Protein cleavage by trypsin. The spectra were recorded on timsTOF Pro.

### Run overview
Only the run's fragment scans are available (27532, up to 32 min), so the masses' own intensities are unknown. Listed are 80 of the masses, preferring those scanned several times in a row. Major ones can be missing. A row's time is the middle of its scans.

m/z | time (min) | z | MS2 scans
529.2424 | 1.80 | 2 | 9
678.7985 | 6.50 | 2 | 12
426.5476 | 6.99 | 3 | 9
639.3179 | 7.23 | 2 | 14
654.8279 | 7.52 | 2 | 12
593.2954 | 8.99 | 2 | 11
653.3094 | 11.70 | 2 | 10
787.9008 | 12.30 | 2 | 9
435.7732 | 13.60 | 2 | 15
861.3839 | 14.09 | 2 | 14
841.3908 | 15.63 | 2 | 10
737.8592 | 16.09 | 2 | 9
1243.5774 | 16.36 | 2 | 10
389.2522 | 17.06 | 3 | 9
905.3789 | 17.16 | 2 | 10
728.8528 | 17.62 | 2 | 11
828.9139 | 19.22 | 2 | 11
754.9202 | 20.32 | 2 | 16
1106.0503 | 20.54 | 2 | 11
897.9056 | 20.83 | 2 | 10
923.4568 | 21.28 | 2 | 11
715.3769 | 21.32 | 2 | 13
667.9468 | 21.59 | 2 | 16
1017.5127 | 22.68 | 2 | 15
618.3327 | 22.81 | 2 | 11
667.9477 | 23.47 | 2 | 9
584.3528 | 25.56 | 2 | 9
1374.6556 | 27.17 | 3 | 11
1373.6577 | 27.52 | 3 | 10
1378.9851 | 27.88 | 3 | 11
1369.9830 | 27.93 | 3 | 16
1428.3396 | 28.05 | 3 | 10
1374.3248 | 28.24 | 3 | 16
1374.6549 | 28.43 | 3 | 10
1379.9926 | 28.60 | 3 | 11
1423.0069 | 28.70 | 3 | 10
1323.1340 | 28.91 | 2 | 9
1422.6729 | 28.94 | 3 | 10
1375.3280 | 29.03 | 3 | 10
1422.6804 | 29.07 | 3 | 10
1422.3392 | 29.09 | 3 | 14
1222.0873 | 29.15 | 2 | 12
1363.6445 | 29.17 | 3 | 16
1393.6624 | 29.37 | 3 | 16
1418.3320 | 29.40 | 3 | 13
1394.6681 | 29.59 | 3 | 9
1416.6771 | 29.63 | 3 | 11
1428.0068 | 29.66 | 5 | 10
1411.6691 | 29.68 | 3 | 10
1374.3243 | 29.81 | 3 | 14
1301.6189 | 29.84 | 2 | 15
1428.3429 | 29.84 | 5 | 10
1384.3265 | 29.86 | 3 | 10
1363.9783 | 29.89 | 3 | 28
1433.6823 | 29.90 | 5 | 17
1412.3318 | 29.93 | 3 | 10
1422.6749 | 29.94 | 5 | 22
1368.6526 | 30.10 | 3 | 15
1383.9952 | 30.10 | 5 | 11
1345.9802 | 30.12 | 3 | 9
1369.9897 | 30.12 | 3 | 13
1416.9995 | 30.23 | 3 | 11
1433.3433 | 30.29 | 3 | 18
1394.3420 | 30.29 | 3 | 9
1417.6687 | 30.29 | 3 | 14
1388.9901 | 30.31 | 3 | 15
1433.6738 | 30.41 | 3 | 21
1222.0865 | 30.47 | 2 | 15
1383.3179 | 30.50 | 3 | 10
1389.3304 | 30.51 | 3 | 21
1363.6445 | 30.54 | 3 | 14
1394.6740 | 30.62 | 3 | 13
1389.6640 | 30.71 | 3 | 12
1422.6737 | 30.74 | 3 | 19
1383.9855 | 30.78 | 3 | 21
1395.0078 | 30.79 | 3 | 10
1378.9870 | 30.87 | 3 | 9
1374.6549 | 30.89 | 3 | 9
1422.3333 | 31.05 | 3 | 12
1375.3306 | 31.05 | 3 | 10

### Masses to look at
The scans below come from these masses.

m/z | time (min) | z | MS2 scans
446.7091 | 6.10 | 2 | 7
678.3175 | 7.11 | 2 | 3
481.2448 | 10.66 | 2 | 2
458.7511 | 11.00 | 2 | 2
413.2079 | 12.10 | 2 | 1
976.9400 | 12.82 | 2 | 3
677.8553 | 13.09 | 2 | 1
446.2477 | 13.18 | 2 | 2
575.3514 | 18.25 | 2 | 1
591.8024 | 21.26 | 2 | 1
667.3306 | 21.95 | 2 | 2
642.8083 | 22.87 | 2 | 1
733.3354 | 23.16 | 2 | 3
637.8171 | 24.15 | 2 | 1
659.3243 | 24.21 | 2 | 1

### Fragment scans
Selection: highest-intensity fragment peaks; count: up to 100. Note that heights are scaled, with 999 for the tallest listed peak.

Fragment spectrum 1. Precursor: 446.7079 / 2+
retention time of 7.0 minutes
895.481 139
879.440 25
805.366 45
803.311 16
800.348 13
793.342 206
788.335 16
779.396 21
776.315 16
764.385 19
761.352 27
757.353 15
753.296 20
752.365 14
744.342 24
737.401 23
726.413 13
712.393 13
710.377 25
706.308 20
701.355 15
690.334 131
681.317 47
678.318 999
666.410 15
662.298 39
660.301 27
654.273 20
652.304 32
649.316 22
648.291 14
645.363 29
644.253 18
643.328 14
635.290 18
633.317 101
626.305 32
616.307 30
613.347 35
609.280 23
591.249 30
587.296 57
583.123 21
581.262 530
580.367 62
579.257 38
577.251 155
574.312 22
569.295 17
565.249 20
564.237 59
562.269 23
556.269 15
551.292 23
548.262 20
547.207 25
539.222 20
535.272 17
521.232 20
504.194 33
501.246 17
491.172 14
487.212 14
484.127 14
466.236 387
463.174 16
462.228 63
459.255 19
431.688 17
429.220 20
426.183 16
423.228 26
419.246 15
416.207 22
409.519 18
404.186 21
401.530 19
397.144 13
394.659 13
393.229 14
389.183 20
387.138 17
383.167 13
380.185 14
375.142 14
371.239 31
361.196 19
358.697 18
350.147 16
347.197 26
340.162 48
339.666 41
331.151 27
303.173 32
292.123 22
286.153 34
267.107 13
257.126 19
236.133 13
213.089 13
Potential peptides:
* VDPDYQR	99%
What each peak is:
m/z 303.173: y2+
m/z 466.236: y3+
m/z 581.262: y4+
m/z 678.318: y5+
m/z 339.666: y5++
m/z 793.342: y6+
m/z 286.153: y2-NH3+
m/z 564.237: y4-NH3+
m/z 660.301: y5-H2O+
m/z 331.151: y5-NH3++
m/z 776.315: y6-NH3+
m/z 491.172: internal DPDY

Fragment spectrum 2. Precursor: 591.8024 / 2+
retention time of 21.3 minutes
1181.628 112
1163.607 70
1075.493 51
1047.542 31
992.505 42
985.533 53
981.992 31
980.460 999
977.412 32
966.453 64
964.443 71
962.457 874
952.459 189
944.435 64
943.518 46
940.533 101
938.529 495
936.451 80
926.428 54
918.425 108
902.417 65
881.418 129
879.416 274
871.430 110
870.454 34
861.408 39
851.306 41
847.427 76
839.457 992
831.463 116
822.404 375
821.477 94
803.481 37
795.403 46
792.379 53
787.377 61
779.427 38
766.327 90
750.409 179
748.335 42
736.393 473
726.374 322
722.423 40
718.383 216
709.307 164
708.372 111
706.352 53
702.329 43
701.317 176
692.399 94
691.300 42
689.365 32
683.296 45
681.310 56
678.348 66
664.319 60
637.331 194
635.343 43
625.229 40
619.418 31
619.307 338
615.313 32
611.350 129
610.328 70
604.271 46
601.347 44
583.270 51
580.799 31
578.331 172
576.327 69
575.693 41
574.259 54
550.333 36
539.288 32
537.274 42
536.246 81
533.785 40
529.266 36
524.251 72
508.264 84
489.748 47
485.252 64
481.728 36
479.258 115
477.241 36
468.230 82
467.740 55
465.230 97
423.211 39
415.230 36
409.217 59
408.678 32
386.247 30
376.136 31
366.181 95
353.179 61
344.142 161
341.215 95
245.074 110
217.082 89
Potential peptides:
* DEVIDHLGTIA	99%
What each peak is:
m/z 611.350: y6+
m/z 726.374: y7+
m/z 839.457: y8+
m/z 938.529: y9+
m/z 245.074: b2+
m/z 344.142: b3+
m/z 709.307: b6+
m/z 822.404: b7+
m/z 879.416: b8+
m/z 980.460: b9+
m/z 708.372: y7-H2O+
m/z 691.300: b6-H2O+
m/z 861.408: b8-H2O+
m/z 962.457: b9-H2O+
m/z 481.728: b9-H2O++
m/z 217.082: a2+
m/z 409.217: internal HLGT
m/z 479.258: internal IDHL

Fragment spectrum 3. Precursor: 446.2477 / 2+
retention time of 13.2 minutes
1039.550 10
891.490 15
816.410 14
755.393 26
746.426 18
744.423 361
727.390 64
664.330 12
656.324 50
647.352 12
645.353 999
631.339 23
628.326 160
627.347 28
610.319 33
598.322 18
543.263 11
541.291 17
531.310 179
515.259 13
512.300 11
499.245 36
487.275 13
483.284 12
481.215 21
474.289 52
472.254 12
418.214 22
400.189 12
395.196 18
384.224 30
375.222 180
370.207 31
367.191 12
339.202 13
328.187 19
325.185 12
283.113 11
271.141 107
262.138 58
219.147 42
Potential peptides:
* FVNGVLDK	99%
What each peak is:
m/z 262.138: y2+
m/z 375.222: y3+
m/z 474.289: y4+
m/z 531.310: y5+
m/z 645.353: y6+
m/z 744.423: y7+
m/z 627.347: y6-H2O+
m/z 628.326: y6-NH3+
m/z 727.390: y7-NH3+
m/z 219.147: a2+
m/z 891.490: p+
m/z 271.141: internal VNG
m/z 328.187: internal VLD
m/z 370.207: internal VNGV
m/z 384.224: internal NGVL

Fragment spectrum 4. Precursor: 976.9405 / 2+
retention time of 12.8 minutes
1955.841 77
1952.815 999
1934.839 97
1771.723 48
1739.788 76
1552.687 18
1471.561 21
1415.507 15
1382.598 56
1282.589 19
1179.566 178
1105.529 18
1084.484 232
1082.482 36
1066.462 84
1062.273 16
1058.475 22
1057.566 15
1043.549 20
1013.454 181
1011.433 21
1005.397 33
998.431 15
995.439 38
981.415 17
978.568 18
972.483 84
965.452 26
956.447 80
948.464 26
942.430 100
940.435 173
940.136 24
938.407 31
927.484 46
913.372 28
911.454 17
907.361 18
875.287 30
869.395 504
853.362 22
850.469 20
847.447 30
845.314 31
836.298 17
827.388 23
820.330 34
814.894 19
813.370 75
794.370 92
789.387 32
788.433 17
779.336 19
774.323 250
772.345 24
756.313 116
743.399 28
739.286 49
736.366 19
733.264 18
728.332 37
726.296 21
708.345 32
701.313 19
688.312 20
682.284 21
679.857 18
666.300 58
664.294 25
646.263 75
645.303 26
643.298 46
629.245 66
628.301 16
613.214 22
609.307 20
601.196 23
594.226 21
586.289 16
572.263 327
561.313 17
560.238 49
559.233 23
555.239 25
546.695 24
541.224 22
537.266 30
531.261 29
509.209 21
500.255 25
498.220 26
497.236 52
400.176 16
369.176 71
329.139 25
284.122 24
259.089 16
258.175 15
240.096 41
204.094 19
Potential peptides:
* EATEQSQPAAAPEAPAAEQG	99%
What each peak is:
m/z 204.094: y2+
m/z 572.263: y6+
m/z 643.298: y7+
m/z 772.345: y8+
m/z 869.395: y9+
m/z 940.435: y10+
m/z 1179.566: y13+
m/z 559.233: b5+
m/z 646.263: b6+
m/z 774.323: b7+
m/z 1013.454: b10+
m/z 1084.484: b11+
m/z 555.239: y6-NH3+
m/z 284.122: b3-H2O+
m/z 541.224: b5-H2O+
m/z 629.245: b6-NH3+
m/z 756.313: b7-H2O+
m/z 853.362: b8-H2O+
m/z 995.439: b10-H2O+
m/z 1066.462: b11-H2O+
m/z 369.176: internal AAPE
m/z 497.236: internal PAAEQ
m/z 537.266: internal PAAAPE

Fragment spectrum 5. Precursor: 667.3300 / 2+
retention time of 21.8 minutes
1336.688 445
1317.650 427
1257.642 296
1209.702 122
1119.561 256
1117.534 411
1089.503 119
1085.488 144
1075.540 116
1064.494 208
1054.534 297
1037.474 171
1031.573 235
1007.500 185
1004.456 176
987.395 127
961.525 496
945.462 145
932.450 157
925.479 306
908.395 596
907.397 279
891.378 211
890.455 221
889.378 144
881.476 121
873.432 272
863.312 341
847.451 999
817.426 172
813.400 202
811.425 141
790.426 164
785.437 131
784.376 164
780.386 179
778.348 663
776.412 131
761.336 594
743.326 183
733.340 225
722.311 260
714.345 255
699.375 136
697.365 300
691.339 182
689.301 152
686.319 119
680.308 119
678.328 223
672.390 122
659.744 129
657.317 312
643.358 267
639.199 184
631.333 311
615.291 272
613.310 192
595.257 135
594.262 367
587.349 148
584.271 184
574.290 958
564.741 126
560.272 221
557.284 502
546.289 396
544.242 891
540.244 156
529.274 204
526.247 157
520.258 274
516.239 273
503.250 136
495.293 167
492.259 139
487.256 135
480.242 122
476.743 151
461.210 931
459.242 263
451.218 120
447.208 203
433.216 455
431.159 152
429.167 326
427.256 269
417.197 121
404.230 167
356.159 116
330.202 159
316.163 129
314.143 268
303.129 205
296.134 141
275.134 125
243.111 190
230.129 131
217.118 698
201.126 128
Potential peptides:
* ANQFLGM[Oxidation]EPLPT	90%
What each peak is:
m/z 217.118: y2+
m/z 330.202: y3+
m/z 427.256: y4+
m/z 873.432: y8+
m/z 314.143: b3+
m/z 461.210: b4+
m/z 574.290: b5+
m/z 778.348: b7+
m/z 907.397: b8+
m/z 1004.456: b9+
m/z 1117.534: b10+
m/z 296.134: b3-H2O+
m/z 613.310: b6-H2O+
m/z 761.336: b7-NH3+
m/z 889.378: b8-H2O+
m/z 433.216: a4+
m/z 431.159: internal GM[Oxidation]EP

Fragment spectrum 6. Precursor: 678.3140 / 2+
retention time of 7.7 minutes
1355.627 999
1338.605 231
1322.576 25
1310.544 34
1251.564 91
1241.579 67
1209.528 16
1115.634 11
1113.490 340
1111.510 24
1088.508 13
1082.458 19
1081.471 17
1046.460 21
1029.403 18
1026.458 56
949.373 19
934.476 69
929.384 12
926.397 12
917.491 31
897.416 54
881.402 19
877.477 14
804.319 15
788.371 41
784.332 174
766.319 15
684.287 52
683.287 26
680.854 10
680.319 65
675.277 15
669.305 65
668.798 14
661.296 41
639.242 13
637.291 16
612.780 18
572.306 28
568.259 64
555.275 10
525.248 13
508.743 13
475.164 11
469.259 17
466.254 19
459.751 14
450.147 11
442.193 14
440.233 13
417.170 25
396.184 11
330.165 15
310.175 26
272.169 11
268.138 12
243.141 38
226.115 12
Potential peptides:
* NKSEITDEEYK	99%
What each peak is:
m/z 310.175: y2+
m/z 568.259: y4+
m/z 683.287: y5+
m/z 784.332: y6+
m/z 897.416: y7+
m/z 1026.458: y8+
m/z 1113.490: y9+
m/z 1241.579: y10+
m/z 243.141: b2+
m/z 572.306: b5+
m/z 788.371: b7+
m/z 1046.460: b9+
m/z 1209.528: b10+
m/z 766.319: y6-H2O+
m/z 612.780: y10-NH3++
m/z 226.115: b2-NH3+
m/z 442.193: b4-NH3+
m/z 555.275: b5-NH3+
m/z 669.305: p-H2O++
m/z 1355.627: p+
m/z 330.165: internal SEI
m/z 475.164: internal TDEE

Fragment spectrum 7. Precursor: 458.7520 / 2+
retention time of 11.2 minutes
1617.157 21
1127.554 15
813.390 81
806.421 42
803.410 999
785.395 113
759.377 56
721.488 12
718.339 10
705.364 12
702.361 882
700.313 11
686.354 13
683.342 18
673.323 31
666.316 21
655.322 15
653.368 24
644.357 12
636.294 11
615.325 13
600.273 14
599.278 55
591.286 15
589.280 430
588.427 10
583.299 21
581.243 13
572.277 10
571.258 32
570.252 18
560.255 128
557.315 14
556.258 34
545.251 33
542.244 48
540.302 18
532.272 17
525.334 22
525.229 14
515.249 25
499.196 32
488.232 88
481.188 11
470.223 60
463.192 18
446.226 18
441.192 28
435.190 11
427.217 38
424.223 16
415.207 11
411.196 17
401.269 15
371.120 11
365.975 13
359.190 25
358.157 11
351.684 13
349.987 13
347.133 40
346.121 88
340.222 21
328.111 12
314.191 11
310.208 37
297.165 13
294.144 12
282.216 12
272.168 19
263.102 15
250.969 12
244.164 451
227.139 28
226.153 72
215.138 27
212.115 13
Potential peptides:
* ITITEDPK	99%
What each peak is:
m/z 244.164: y2+
m/z 359.190: y3+
m/z 488.232: y4+
m/z 589.280: y5+
m/z 702.361: y6+
m/z 351.684: y6++
m/z 803.410: y7+
m/z 215.138: b2+
m/z 226.153: y2-H2O+
m/z 227.139: y2-NH3+
m/z 470.223: y4-H2O+
m/z 785.395: y7-H2O+
m/z 310.208: b3-H2O+
m/z 540.302: b5-H2O+
m/z 655.322: b6-H2O+
m/z 328.111: internal TED-H2O
m/z 346.121: internal TED

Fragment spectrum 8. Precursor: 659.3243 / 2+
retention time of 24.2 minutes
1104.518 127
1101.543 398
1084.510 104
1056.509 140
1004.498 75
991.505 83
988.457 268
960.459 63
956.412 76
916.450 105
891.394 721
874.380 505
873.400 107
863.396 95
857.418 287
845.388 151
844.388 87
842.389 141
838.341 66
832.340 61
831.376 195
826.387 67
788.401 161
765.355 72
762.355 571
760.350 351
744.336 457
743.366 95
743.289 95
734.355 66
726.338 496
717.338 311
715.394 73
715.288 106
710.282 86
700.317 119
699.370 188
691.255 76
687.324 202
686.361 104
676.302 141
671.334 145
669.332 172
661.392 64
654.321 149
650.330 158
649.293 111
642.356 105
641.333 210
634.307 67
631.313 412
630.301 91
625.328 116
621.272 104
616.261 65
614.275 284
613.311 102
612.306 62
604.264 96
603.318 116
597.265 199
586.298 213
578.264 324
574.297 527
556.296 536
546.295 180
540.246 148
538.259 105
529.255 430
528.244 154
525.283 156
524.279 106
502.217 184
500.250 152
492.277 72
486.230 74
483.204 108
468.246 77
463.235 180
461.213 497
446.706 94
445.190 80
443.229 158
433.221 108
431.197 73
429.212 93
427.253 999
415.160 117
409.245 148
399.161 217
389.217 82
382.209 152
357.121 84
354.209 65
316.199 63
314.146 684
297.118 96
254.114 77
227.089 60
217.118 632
Compared with scan 5, this peptide measures about 16.01 Da lighter. Shared peaks include scan 5's b3+, b4+, b5+, y2+ and y4+. Shifted by that mass: that scan's b8+ to 891.394, b9+ to 988.457, b10+ to 1101.543.
Potential peptides:
* ANQFLGMEPLPT	99%
What each peak is:
m/z 217.118: y2+
m/z 427.253: y4+
m/z 556.296: y5+
m/z 1004.498: y9+
m/z 314.146: b3+
m/z 461.213: b4+
m/z 574.297: b5+
m/z 631.313: b6+
m/z 762.355: b7+
m/z 891.394: b8+
m/z 988.457: b9+
m/z 1101.543: b10+
m/z 409.245: y4-H2O+
m/z 669.332: y6-H2O+
m/z 726.338: y7-H2O+
m/z 297.118: b3-NH3+
m/z 613.311: b6-H2O+
m/z 744.336: b7-H2O+
m/z 873.400: b8-H2O+
m/z 874.380: b8-NH3+
m/z 1084.510: b10-NH3+
m/z 433.221: a4+
m/z 960.459: a9+
m/z 650.330: p-H2O++
m/z 389.217: internal QFL
m/z 415.160: internal GMEP
m/z 431.197: internal LGME

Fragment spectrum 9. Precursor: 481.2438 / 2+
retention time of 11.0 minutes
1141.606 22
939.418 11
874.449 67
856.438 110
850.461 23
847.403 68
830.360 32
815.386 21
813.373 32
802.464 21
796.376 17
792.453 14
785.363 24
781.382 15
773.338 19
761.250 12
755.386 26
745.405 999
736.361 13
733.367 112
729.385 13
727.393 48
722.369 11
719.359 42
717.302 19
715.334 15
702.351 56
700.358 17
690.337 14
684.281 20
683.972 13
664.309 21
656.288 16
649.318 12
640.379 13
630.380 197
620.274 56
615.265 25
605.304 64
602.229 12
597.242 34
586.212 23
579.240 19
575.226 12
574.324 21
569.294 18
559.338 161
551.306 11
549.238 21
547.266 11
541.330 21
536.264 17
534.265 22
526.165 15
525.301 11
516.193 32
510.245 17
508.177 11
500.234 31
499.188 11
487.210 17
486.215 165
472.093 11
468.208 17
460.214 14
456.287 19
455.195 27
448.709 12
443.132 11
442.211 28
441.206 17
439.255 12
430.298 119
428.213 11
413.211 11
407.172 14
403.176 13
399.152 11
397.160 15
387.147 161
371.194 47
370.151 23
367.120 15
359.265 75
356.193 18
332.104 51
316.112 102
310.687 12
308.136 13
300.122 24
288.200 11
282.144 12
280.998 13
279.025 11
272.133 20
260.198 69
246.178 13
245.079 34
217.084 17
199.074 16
Potential peptides:
* SEDAEAVLK	99%
What each peak is:
m/z 260.198: y2+
m/z 359.265: y3+
m/z 430.298: y4+
m/z 559.338: y5+
m/z 630.380: y6+
m/z 745.405: y7+
m/z 874.449: y8+
m/z 217.084: b2+
m/z 332.104: b3+
m/z 815.386: b8+
m/z 541.330: y5-H2O+
m/z 727.393: y7-H2O+
m/z 856.438: y8-H2O+
m/z 199.074: b2-H2O+
m/z 684.281: b7-H2O+
m/z 316.112: internal EDA
m/z 371.194: internal AEAV
m/z 387.147: internal DAEA

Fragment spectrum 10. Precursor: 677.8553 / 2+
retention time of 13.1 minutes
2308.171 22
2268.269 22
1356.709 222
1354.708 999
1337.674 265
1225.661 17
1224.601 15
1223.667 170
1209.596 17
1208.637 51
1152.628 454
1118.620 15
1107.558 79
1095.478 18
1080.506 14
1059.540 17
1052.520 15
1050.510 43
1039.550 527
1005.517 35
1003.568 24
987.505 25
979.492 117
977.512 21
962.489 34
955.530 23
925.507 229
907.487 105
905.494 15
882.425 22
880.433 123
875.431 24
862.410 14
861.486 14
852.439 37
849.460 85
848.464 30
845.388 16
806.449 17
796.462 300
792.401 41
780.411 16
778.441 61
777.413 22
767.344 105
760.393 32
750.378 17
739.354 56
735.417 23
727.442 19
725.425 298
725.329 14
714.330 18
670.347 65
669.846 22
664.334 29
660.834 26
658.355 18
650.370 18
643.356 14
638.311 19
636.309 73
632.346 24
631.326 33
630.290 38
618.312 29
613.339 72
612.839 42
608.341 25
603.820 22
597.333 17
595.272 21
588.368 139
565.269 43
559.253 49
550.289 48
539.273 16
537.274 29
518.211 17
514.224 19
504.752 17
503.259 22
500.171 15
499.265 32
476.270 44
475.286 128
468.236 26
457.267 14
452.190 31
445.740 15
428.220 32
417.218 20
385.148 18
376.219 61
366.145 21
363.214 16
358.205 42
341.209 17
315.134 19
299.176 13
Potential peptides:
* MALNEAHLVQTK	99%
What each peak is:
m/z 376.219: y3+
m/z 475.286: y4+
m/z 588.368: y5+
m/z 725.425: y6+
m/z 363.214: y6++
m/z 796.462: y7+
m/z 925.507: y8+
m/z 1039.550: y9+
m/z 1152.628: y10+
m/z 1223.667: y11+
m/z 559.253: b5+
m/z 630.290: b6+
m/z 767.344: b7+
m/z 880.433: b8+
m/z 979.492: b9+
m/z 1107.558: b10+
m/z 358.205: y3-H2O+
m/z 907.487: y8-H2O+
m/z 603.820: y11-NH3++
m/z 862.410: b8-H2O+
m/z 739.354: a7+
m/z 852.439: a8+
m/z 1354.708: p+
m/z 452.190: internal NEAH

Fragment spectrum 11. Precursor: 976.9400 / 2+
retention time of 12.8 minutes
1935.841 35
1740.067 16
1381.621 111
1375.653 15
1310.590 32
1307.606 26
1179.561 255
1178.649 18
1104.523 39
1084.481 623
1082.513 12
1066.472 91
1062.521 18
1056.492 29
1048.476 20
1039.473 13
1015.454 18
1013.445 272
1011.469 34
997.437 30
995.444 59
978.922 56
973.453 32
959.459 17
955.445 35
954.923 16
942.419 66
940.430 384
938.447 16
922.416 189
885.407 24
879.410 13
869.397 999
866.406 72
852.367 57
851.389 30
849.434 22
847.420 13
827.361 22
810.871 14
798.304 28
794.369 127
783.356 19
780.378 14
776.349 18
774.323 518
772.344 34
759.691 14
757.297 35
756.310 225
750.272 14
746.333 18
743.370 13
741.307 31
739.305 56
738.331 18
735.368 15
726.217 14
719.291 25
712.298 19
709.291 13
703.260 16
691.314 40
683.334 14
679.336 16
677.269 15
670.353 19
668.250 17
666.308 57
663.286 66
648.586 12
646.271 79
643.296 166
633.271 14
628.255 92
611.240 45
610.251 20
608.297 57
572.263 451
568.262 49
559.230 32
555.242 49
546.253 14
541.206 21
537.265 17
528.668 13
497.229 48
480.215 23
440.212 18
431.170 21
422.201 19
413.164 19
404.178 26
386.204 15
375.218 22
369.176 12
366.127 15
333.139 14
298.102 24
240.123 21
The same precursor as scan 4 and at about the same time. Recurring here: scan 4's b10+, b11+, y6+, y7+, y8+, y9+, y10+ and y13+.
Potential peptides:
* EATEQSQPAAAPEAPAAEQG	99%
What each peak is:
m/z 333.139: y3+
m/z 404.178: y4+
m/z 572.263: y6+
m/z 643.296: y7+
m/z 772.344: y8+
m/z 869.397: y9+
m/z 940.430: y10+
m/z 1011.469: y11+
m/z 1082.513: y12+
m/z 1179.561: y13+
m/z 1307.606: y14+
m/z 431.170: b4+
m/z 559.230: b5+
m/z 646.271: b6+
m/z 774.323: b7+
m/z 942.419: b9+
m/z 1013.445: b10+
m/z 1084.481: b11+
m/z 1310.590: b13+
m/z 1381.621: b14+
m/z 555.242: y6-NH3+
m/z 851.389: y9-H2O+
m/z 852.367: y9-NH3+
m/z 922.416: y10-H2O+
m/z 413.164: b4-H2O+
m/z 628.255: b6-H2O+
m/z 756.310: b7-H2O+
m/z 757.297: b7-NH3+
m/z 995.444: b10-H2O+
m/z 1066.472: b11-H2O+
m/z 746.333: a7+
m/z 1056.492: a11+
m/z 369.176: internal AAPE
m/z 537.265: internal PAAAPE

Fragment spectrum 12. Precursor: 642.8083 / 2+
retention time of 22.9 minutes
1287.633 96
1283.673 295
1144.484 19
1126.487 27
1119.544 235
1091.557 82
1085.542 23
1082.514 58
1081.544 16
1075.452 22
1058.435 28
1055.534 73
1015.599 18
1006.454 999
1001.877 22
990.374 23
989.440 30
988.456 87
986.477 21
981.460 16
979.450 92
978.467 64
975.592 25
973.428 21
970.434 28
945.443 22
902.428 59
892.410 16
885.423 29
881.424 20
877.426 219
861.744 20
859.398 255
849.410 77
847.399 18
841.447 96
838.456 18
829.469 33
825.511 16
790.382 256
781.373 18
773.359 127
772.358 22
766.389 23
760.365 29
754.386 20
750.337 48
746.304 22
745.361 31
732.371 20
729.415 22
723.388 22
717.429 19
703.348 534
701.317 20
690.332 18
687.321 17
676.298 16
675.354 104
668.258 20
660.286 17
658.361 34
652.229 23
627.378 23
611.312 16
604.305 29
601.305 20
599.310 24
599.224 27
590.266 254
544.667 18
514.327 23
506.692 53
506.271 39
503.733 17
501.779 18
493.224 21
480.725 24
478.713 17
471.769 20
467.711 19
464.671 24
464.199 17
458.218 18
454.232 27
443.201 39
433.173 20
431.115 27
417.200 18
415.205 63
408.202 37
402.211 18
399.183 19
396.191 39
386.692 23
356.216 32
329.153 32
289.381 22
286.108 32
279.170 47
Potential peptides:
* RGDNFISSELF	99%
What each peak is:
m/z 279.170: y2+
m/z 329.153: b3+
m/z 443.201: b4+
m/z 590.266: b5+
m/z 703.348: b6+
m/z 790.382: b7+
m/z 877.426: b8+
m/z 1006.454: b9+
m/z 503.733: b9++
m/z 1119.544: b10+
m/z 773.359: b7-NH3+
m/z 386.692: b7-H2O++
m/z 859.398: b8-H2O+
m/z 988.456: b9-H2O+
m/z 989.440: b9-NH3+
m/z 415.205: a4+
m/z 675.354: a6+
m/z 978.467: a9+
m/z 417.200: internal ISSE

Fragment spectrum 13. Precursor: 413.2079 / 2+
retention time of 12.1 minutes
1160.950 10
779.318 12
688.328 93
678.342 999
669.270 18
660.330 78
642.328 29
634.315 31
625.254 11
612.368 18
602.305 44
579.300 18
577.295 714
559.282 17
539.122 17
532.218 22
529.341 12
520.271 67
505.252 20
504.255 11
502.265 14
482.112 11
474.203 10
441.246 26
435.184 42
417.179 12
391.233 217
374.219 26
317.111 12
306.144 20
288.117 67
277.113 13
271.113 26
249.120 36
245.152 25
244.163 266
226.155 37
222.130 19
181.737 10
Potential peptides:
* FTGEFPK	99%
What each peak is:
m/z 244.163: y2+
m/z 391.233: y3+
m/z 520.271: y4+
m/z 577.295: y5+
m/z 678.342: y6+
m/z 249.120: b2+
m/z 306.144: b3+
m/z 435.184: b4+
m/z 226.155: y2-H2O+
m/z 502.265: y4-H2O+
m/z 559.282: y5-H2O+
m/z 660.330: y6-H2O+
m/z 417.179: b4-H2O+
m/z 288.117: internal TGE

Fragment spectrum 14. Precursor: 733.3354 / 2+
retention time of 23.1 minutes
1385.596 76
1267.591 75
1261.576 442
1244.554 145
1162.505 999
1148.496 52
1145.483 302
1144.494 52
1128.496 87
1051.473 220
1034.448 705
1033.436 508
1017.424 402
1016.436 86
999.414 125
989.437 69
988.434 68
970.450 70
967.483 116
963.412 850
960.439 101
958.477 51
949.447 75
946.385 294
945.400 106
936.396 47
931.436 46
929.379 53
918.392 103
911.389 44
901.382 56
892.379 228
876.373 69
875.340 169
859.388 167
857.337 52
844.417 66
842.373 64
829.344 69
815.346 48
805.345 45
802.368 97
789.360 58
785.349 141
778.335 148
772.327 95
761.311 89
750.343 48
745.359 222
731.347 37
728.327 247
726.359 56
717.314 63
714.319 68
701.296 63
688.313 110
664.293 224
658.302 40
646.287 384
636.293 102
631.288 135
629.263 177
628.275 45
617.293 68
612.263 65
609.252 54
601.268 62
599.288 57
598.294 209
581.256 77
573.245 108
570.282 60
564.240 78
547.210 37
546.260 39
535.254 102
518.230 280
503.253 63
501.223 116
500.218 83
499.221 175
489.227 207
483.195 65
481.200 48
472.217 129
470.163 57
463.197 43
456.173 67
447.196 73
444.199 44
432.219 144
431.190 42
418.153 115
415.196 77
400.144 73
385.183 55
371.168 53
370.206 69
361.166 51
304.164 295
Potential peptides:
* SSEGGVFNNAAQVW	99%
What each peak is:
m/z 304.164: y2+
m/z 432.219: y3+
m/z 503.253: y4+
m/z 802.368: y7+
m/z 949.447: y8+
m/z 418.153: b5+
m/z 664.293: b7+
m/z 778.335: b8+
m/z 892.379: b9+
m/z 963.412: b10+
m/z 1034.448: b11+
m/z 1162.505: b12+
m/z 1261.576: b13+
m/z 415.196: y3-NH3+
m/z 785.349: y7-NH3+
m/z 400.144: b5-H2O+
m/z 646.287: b7-H2O+
m/z 761.311: b8-NH3+
m/z 875.340: b9-NH3+
m/z 945.400: b10-H2O+
m/z 946.385: b10-NH3+
m/z 1016.436: b11-H2O+
m/z 1017.424: b11-NH3+
m/z 1144.494: b12-H2O+
m/z 1145.483: b12-NH3+
m/z 1244.554: b13-NH3+
m/z 636.293: a7+
m/z 750.343: a8+
m/z 370.206: internal AAQV
m/z 371.168: internal NNAA
m/z 385.183: internal NAAQ
m/z 447.196: internal FNNA

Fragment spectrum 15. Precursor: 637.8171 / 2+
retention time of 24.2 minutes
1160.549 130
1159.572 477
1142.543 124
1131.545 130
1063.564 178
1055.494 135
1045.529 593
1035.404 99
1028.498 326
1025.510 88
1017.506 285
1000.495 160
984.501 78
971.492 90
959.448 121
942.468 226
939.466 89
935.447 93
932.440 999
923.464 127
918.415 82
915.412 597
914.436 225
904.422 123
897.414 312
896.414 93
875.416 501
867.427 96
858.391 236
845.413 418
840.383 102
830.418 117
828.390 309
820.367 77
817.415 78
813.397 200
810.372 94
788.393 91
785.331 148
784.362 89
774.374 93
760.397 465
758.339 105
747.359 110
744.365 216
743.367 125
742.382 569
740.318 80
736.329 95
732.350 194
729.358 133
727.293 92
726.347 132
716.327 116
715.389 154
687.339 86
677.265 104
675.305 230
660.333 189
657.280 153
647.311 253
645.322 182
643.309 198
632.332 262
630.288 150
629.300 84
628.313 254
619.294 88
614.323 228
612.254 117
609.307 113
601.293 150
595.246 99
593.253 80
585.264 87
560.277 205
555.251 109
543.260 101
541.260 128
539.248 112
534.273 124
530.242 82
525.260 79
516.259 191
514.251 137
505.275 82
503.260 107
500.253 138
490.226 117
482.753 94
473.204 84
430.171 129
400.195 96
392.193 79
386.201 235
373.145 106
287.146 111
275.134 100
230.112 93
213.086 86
Potential peptides:
* SLGQFNLDGINP	99%
What each peak is:
m/z 230.112: y2+
m/z 742.382: y7+
m/z 1017.506: y9+
m/z 386.201: b4+
m/z 647.311: b6+
m/z 760.397: b7+
m/z 875.416: b8+
m/z 932.440: b9+
m/z 1045.529: b10+
m/z 1159.572: b11+
m/z 213.086: y2-NH3+
m/z 630.288: b6-NH3+
m/z 743.367: b7-NH3+
m/z 858.391: b8-NH3+
m/z 914.436: b9-H2O+
m/z 915.412: b9-NH3+
m/z 1028.498: b10-NH3+
m/z 1142.543: b11-NH3+
m/z 629.300: p-NH3++
m/z 490.226: internal FNLD
m/z 503.260: internal QFNL

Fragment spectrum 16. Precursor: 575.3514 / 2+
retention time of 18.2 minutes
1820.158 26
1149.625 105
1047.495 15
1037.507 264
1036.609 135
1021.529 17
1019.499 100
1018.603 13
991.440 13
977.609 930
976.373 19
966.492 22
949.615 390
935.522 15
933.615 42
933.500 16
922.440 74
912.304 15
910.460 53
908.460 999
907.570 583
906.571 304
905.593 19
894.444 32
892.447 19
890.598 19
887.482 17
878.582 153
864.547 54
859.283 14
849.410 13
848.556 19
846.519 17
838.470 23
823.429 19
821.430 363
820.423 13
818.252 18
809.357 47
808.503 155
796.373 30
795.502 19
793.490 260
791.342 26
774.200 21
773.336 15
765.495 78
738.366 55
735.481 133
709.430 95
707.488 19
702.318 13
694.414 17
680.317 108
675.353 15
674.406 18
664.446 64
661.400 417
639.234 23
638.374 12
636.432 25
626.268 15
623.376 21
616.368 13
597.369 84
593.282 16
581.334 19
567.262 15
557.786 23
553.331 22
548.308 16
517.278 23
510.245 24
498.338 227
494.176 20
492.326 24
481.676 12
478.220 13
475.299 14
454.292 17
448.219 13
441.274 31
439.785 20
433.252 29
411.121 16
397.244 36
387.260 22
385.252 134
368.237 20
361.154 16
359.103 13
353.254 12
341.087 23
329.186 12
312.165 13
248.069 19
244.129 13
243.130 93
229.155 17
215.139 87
Potential peptides:
* IEVVRPVIAPG	99%
What each peak is:
m/z 244.129: y3+
m/z 553.331: y6+
m/z 709.430: y7+
m/z 808.503: y8+
m/z 907.570: y9+
m/z 454.292: y9++
m/z 1036.609: y10+
m/z 243.130: b2+
m/z 441.274: b4+
m/z 597.369: b5+
m/z 694.414: b6+
m/z 793.490: b7+
m/z 397.244: b7++
m/z 906.571: b8+
m/z 977.609: b9+
m/z 1018.603: y10-H2O+
m/z 215.139: a2+
m/z 765.495: a7+
m/z 878.582: a8+
m/z 949.615: a9+

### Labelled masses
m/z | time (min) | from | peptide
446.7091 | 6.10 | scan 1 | VDPDYQR
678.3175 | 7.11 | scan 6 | NKSEITDEEYK
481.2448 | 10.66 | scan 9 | SEDAEAVLK
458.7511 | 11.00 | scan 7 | ITITEDPK
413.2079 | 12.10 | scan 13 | FTGEFPK
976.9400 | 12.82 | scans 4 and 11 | EATEQSQPAAAPEAPAAEQG
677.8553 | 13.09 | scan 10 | MALNEAHLVQTK
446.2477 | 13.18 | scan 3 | FVNGVLDK
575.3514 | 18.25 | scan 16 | IEVVRPVIAPG
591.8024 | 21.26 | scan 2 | DEVIDHLGTIA
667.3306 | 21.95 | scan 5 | ANQFLGM[Oxidation]EPLPT
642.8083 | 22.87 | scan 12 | RGDNFISSELF
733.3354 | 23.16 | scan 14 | SSEGGVFNNAAQVW
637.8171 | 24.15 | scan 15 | SLGQFNLDGINP
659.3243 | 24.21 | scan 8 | ANQFLGMEPLPT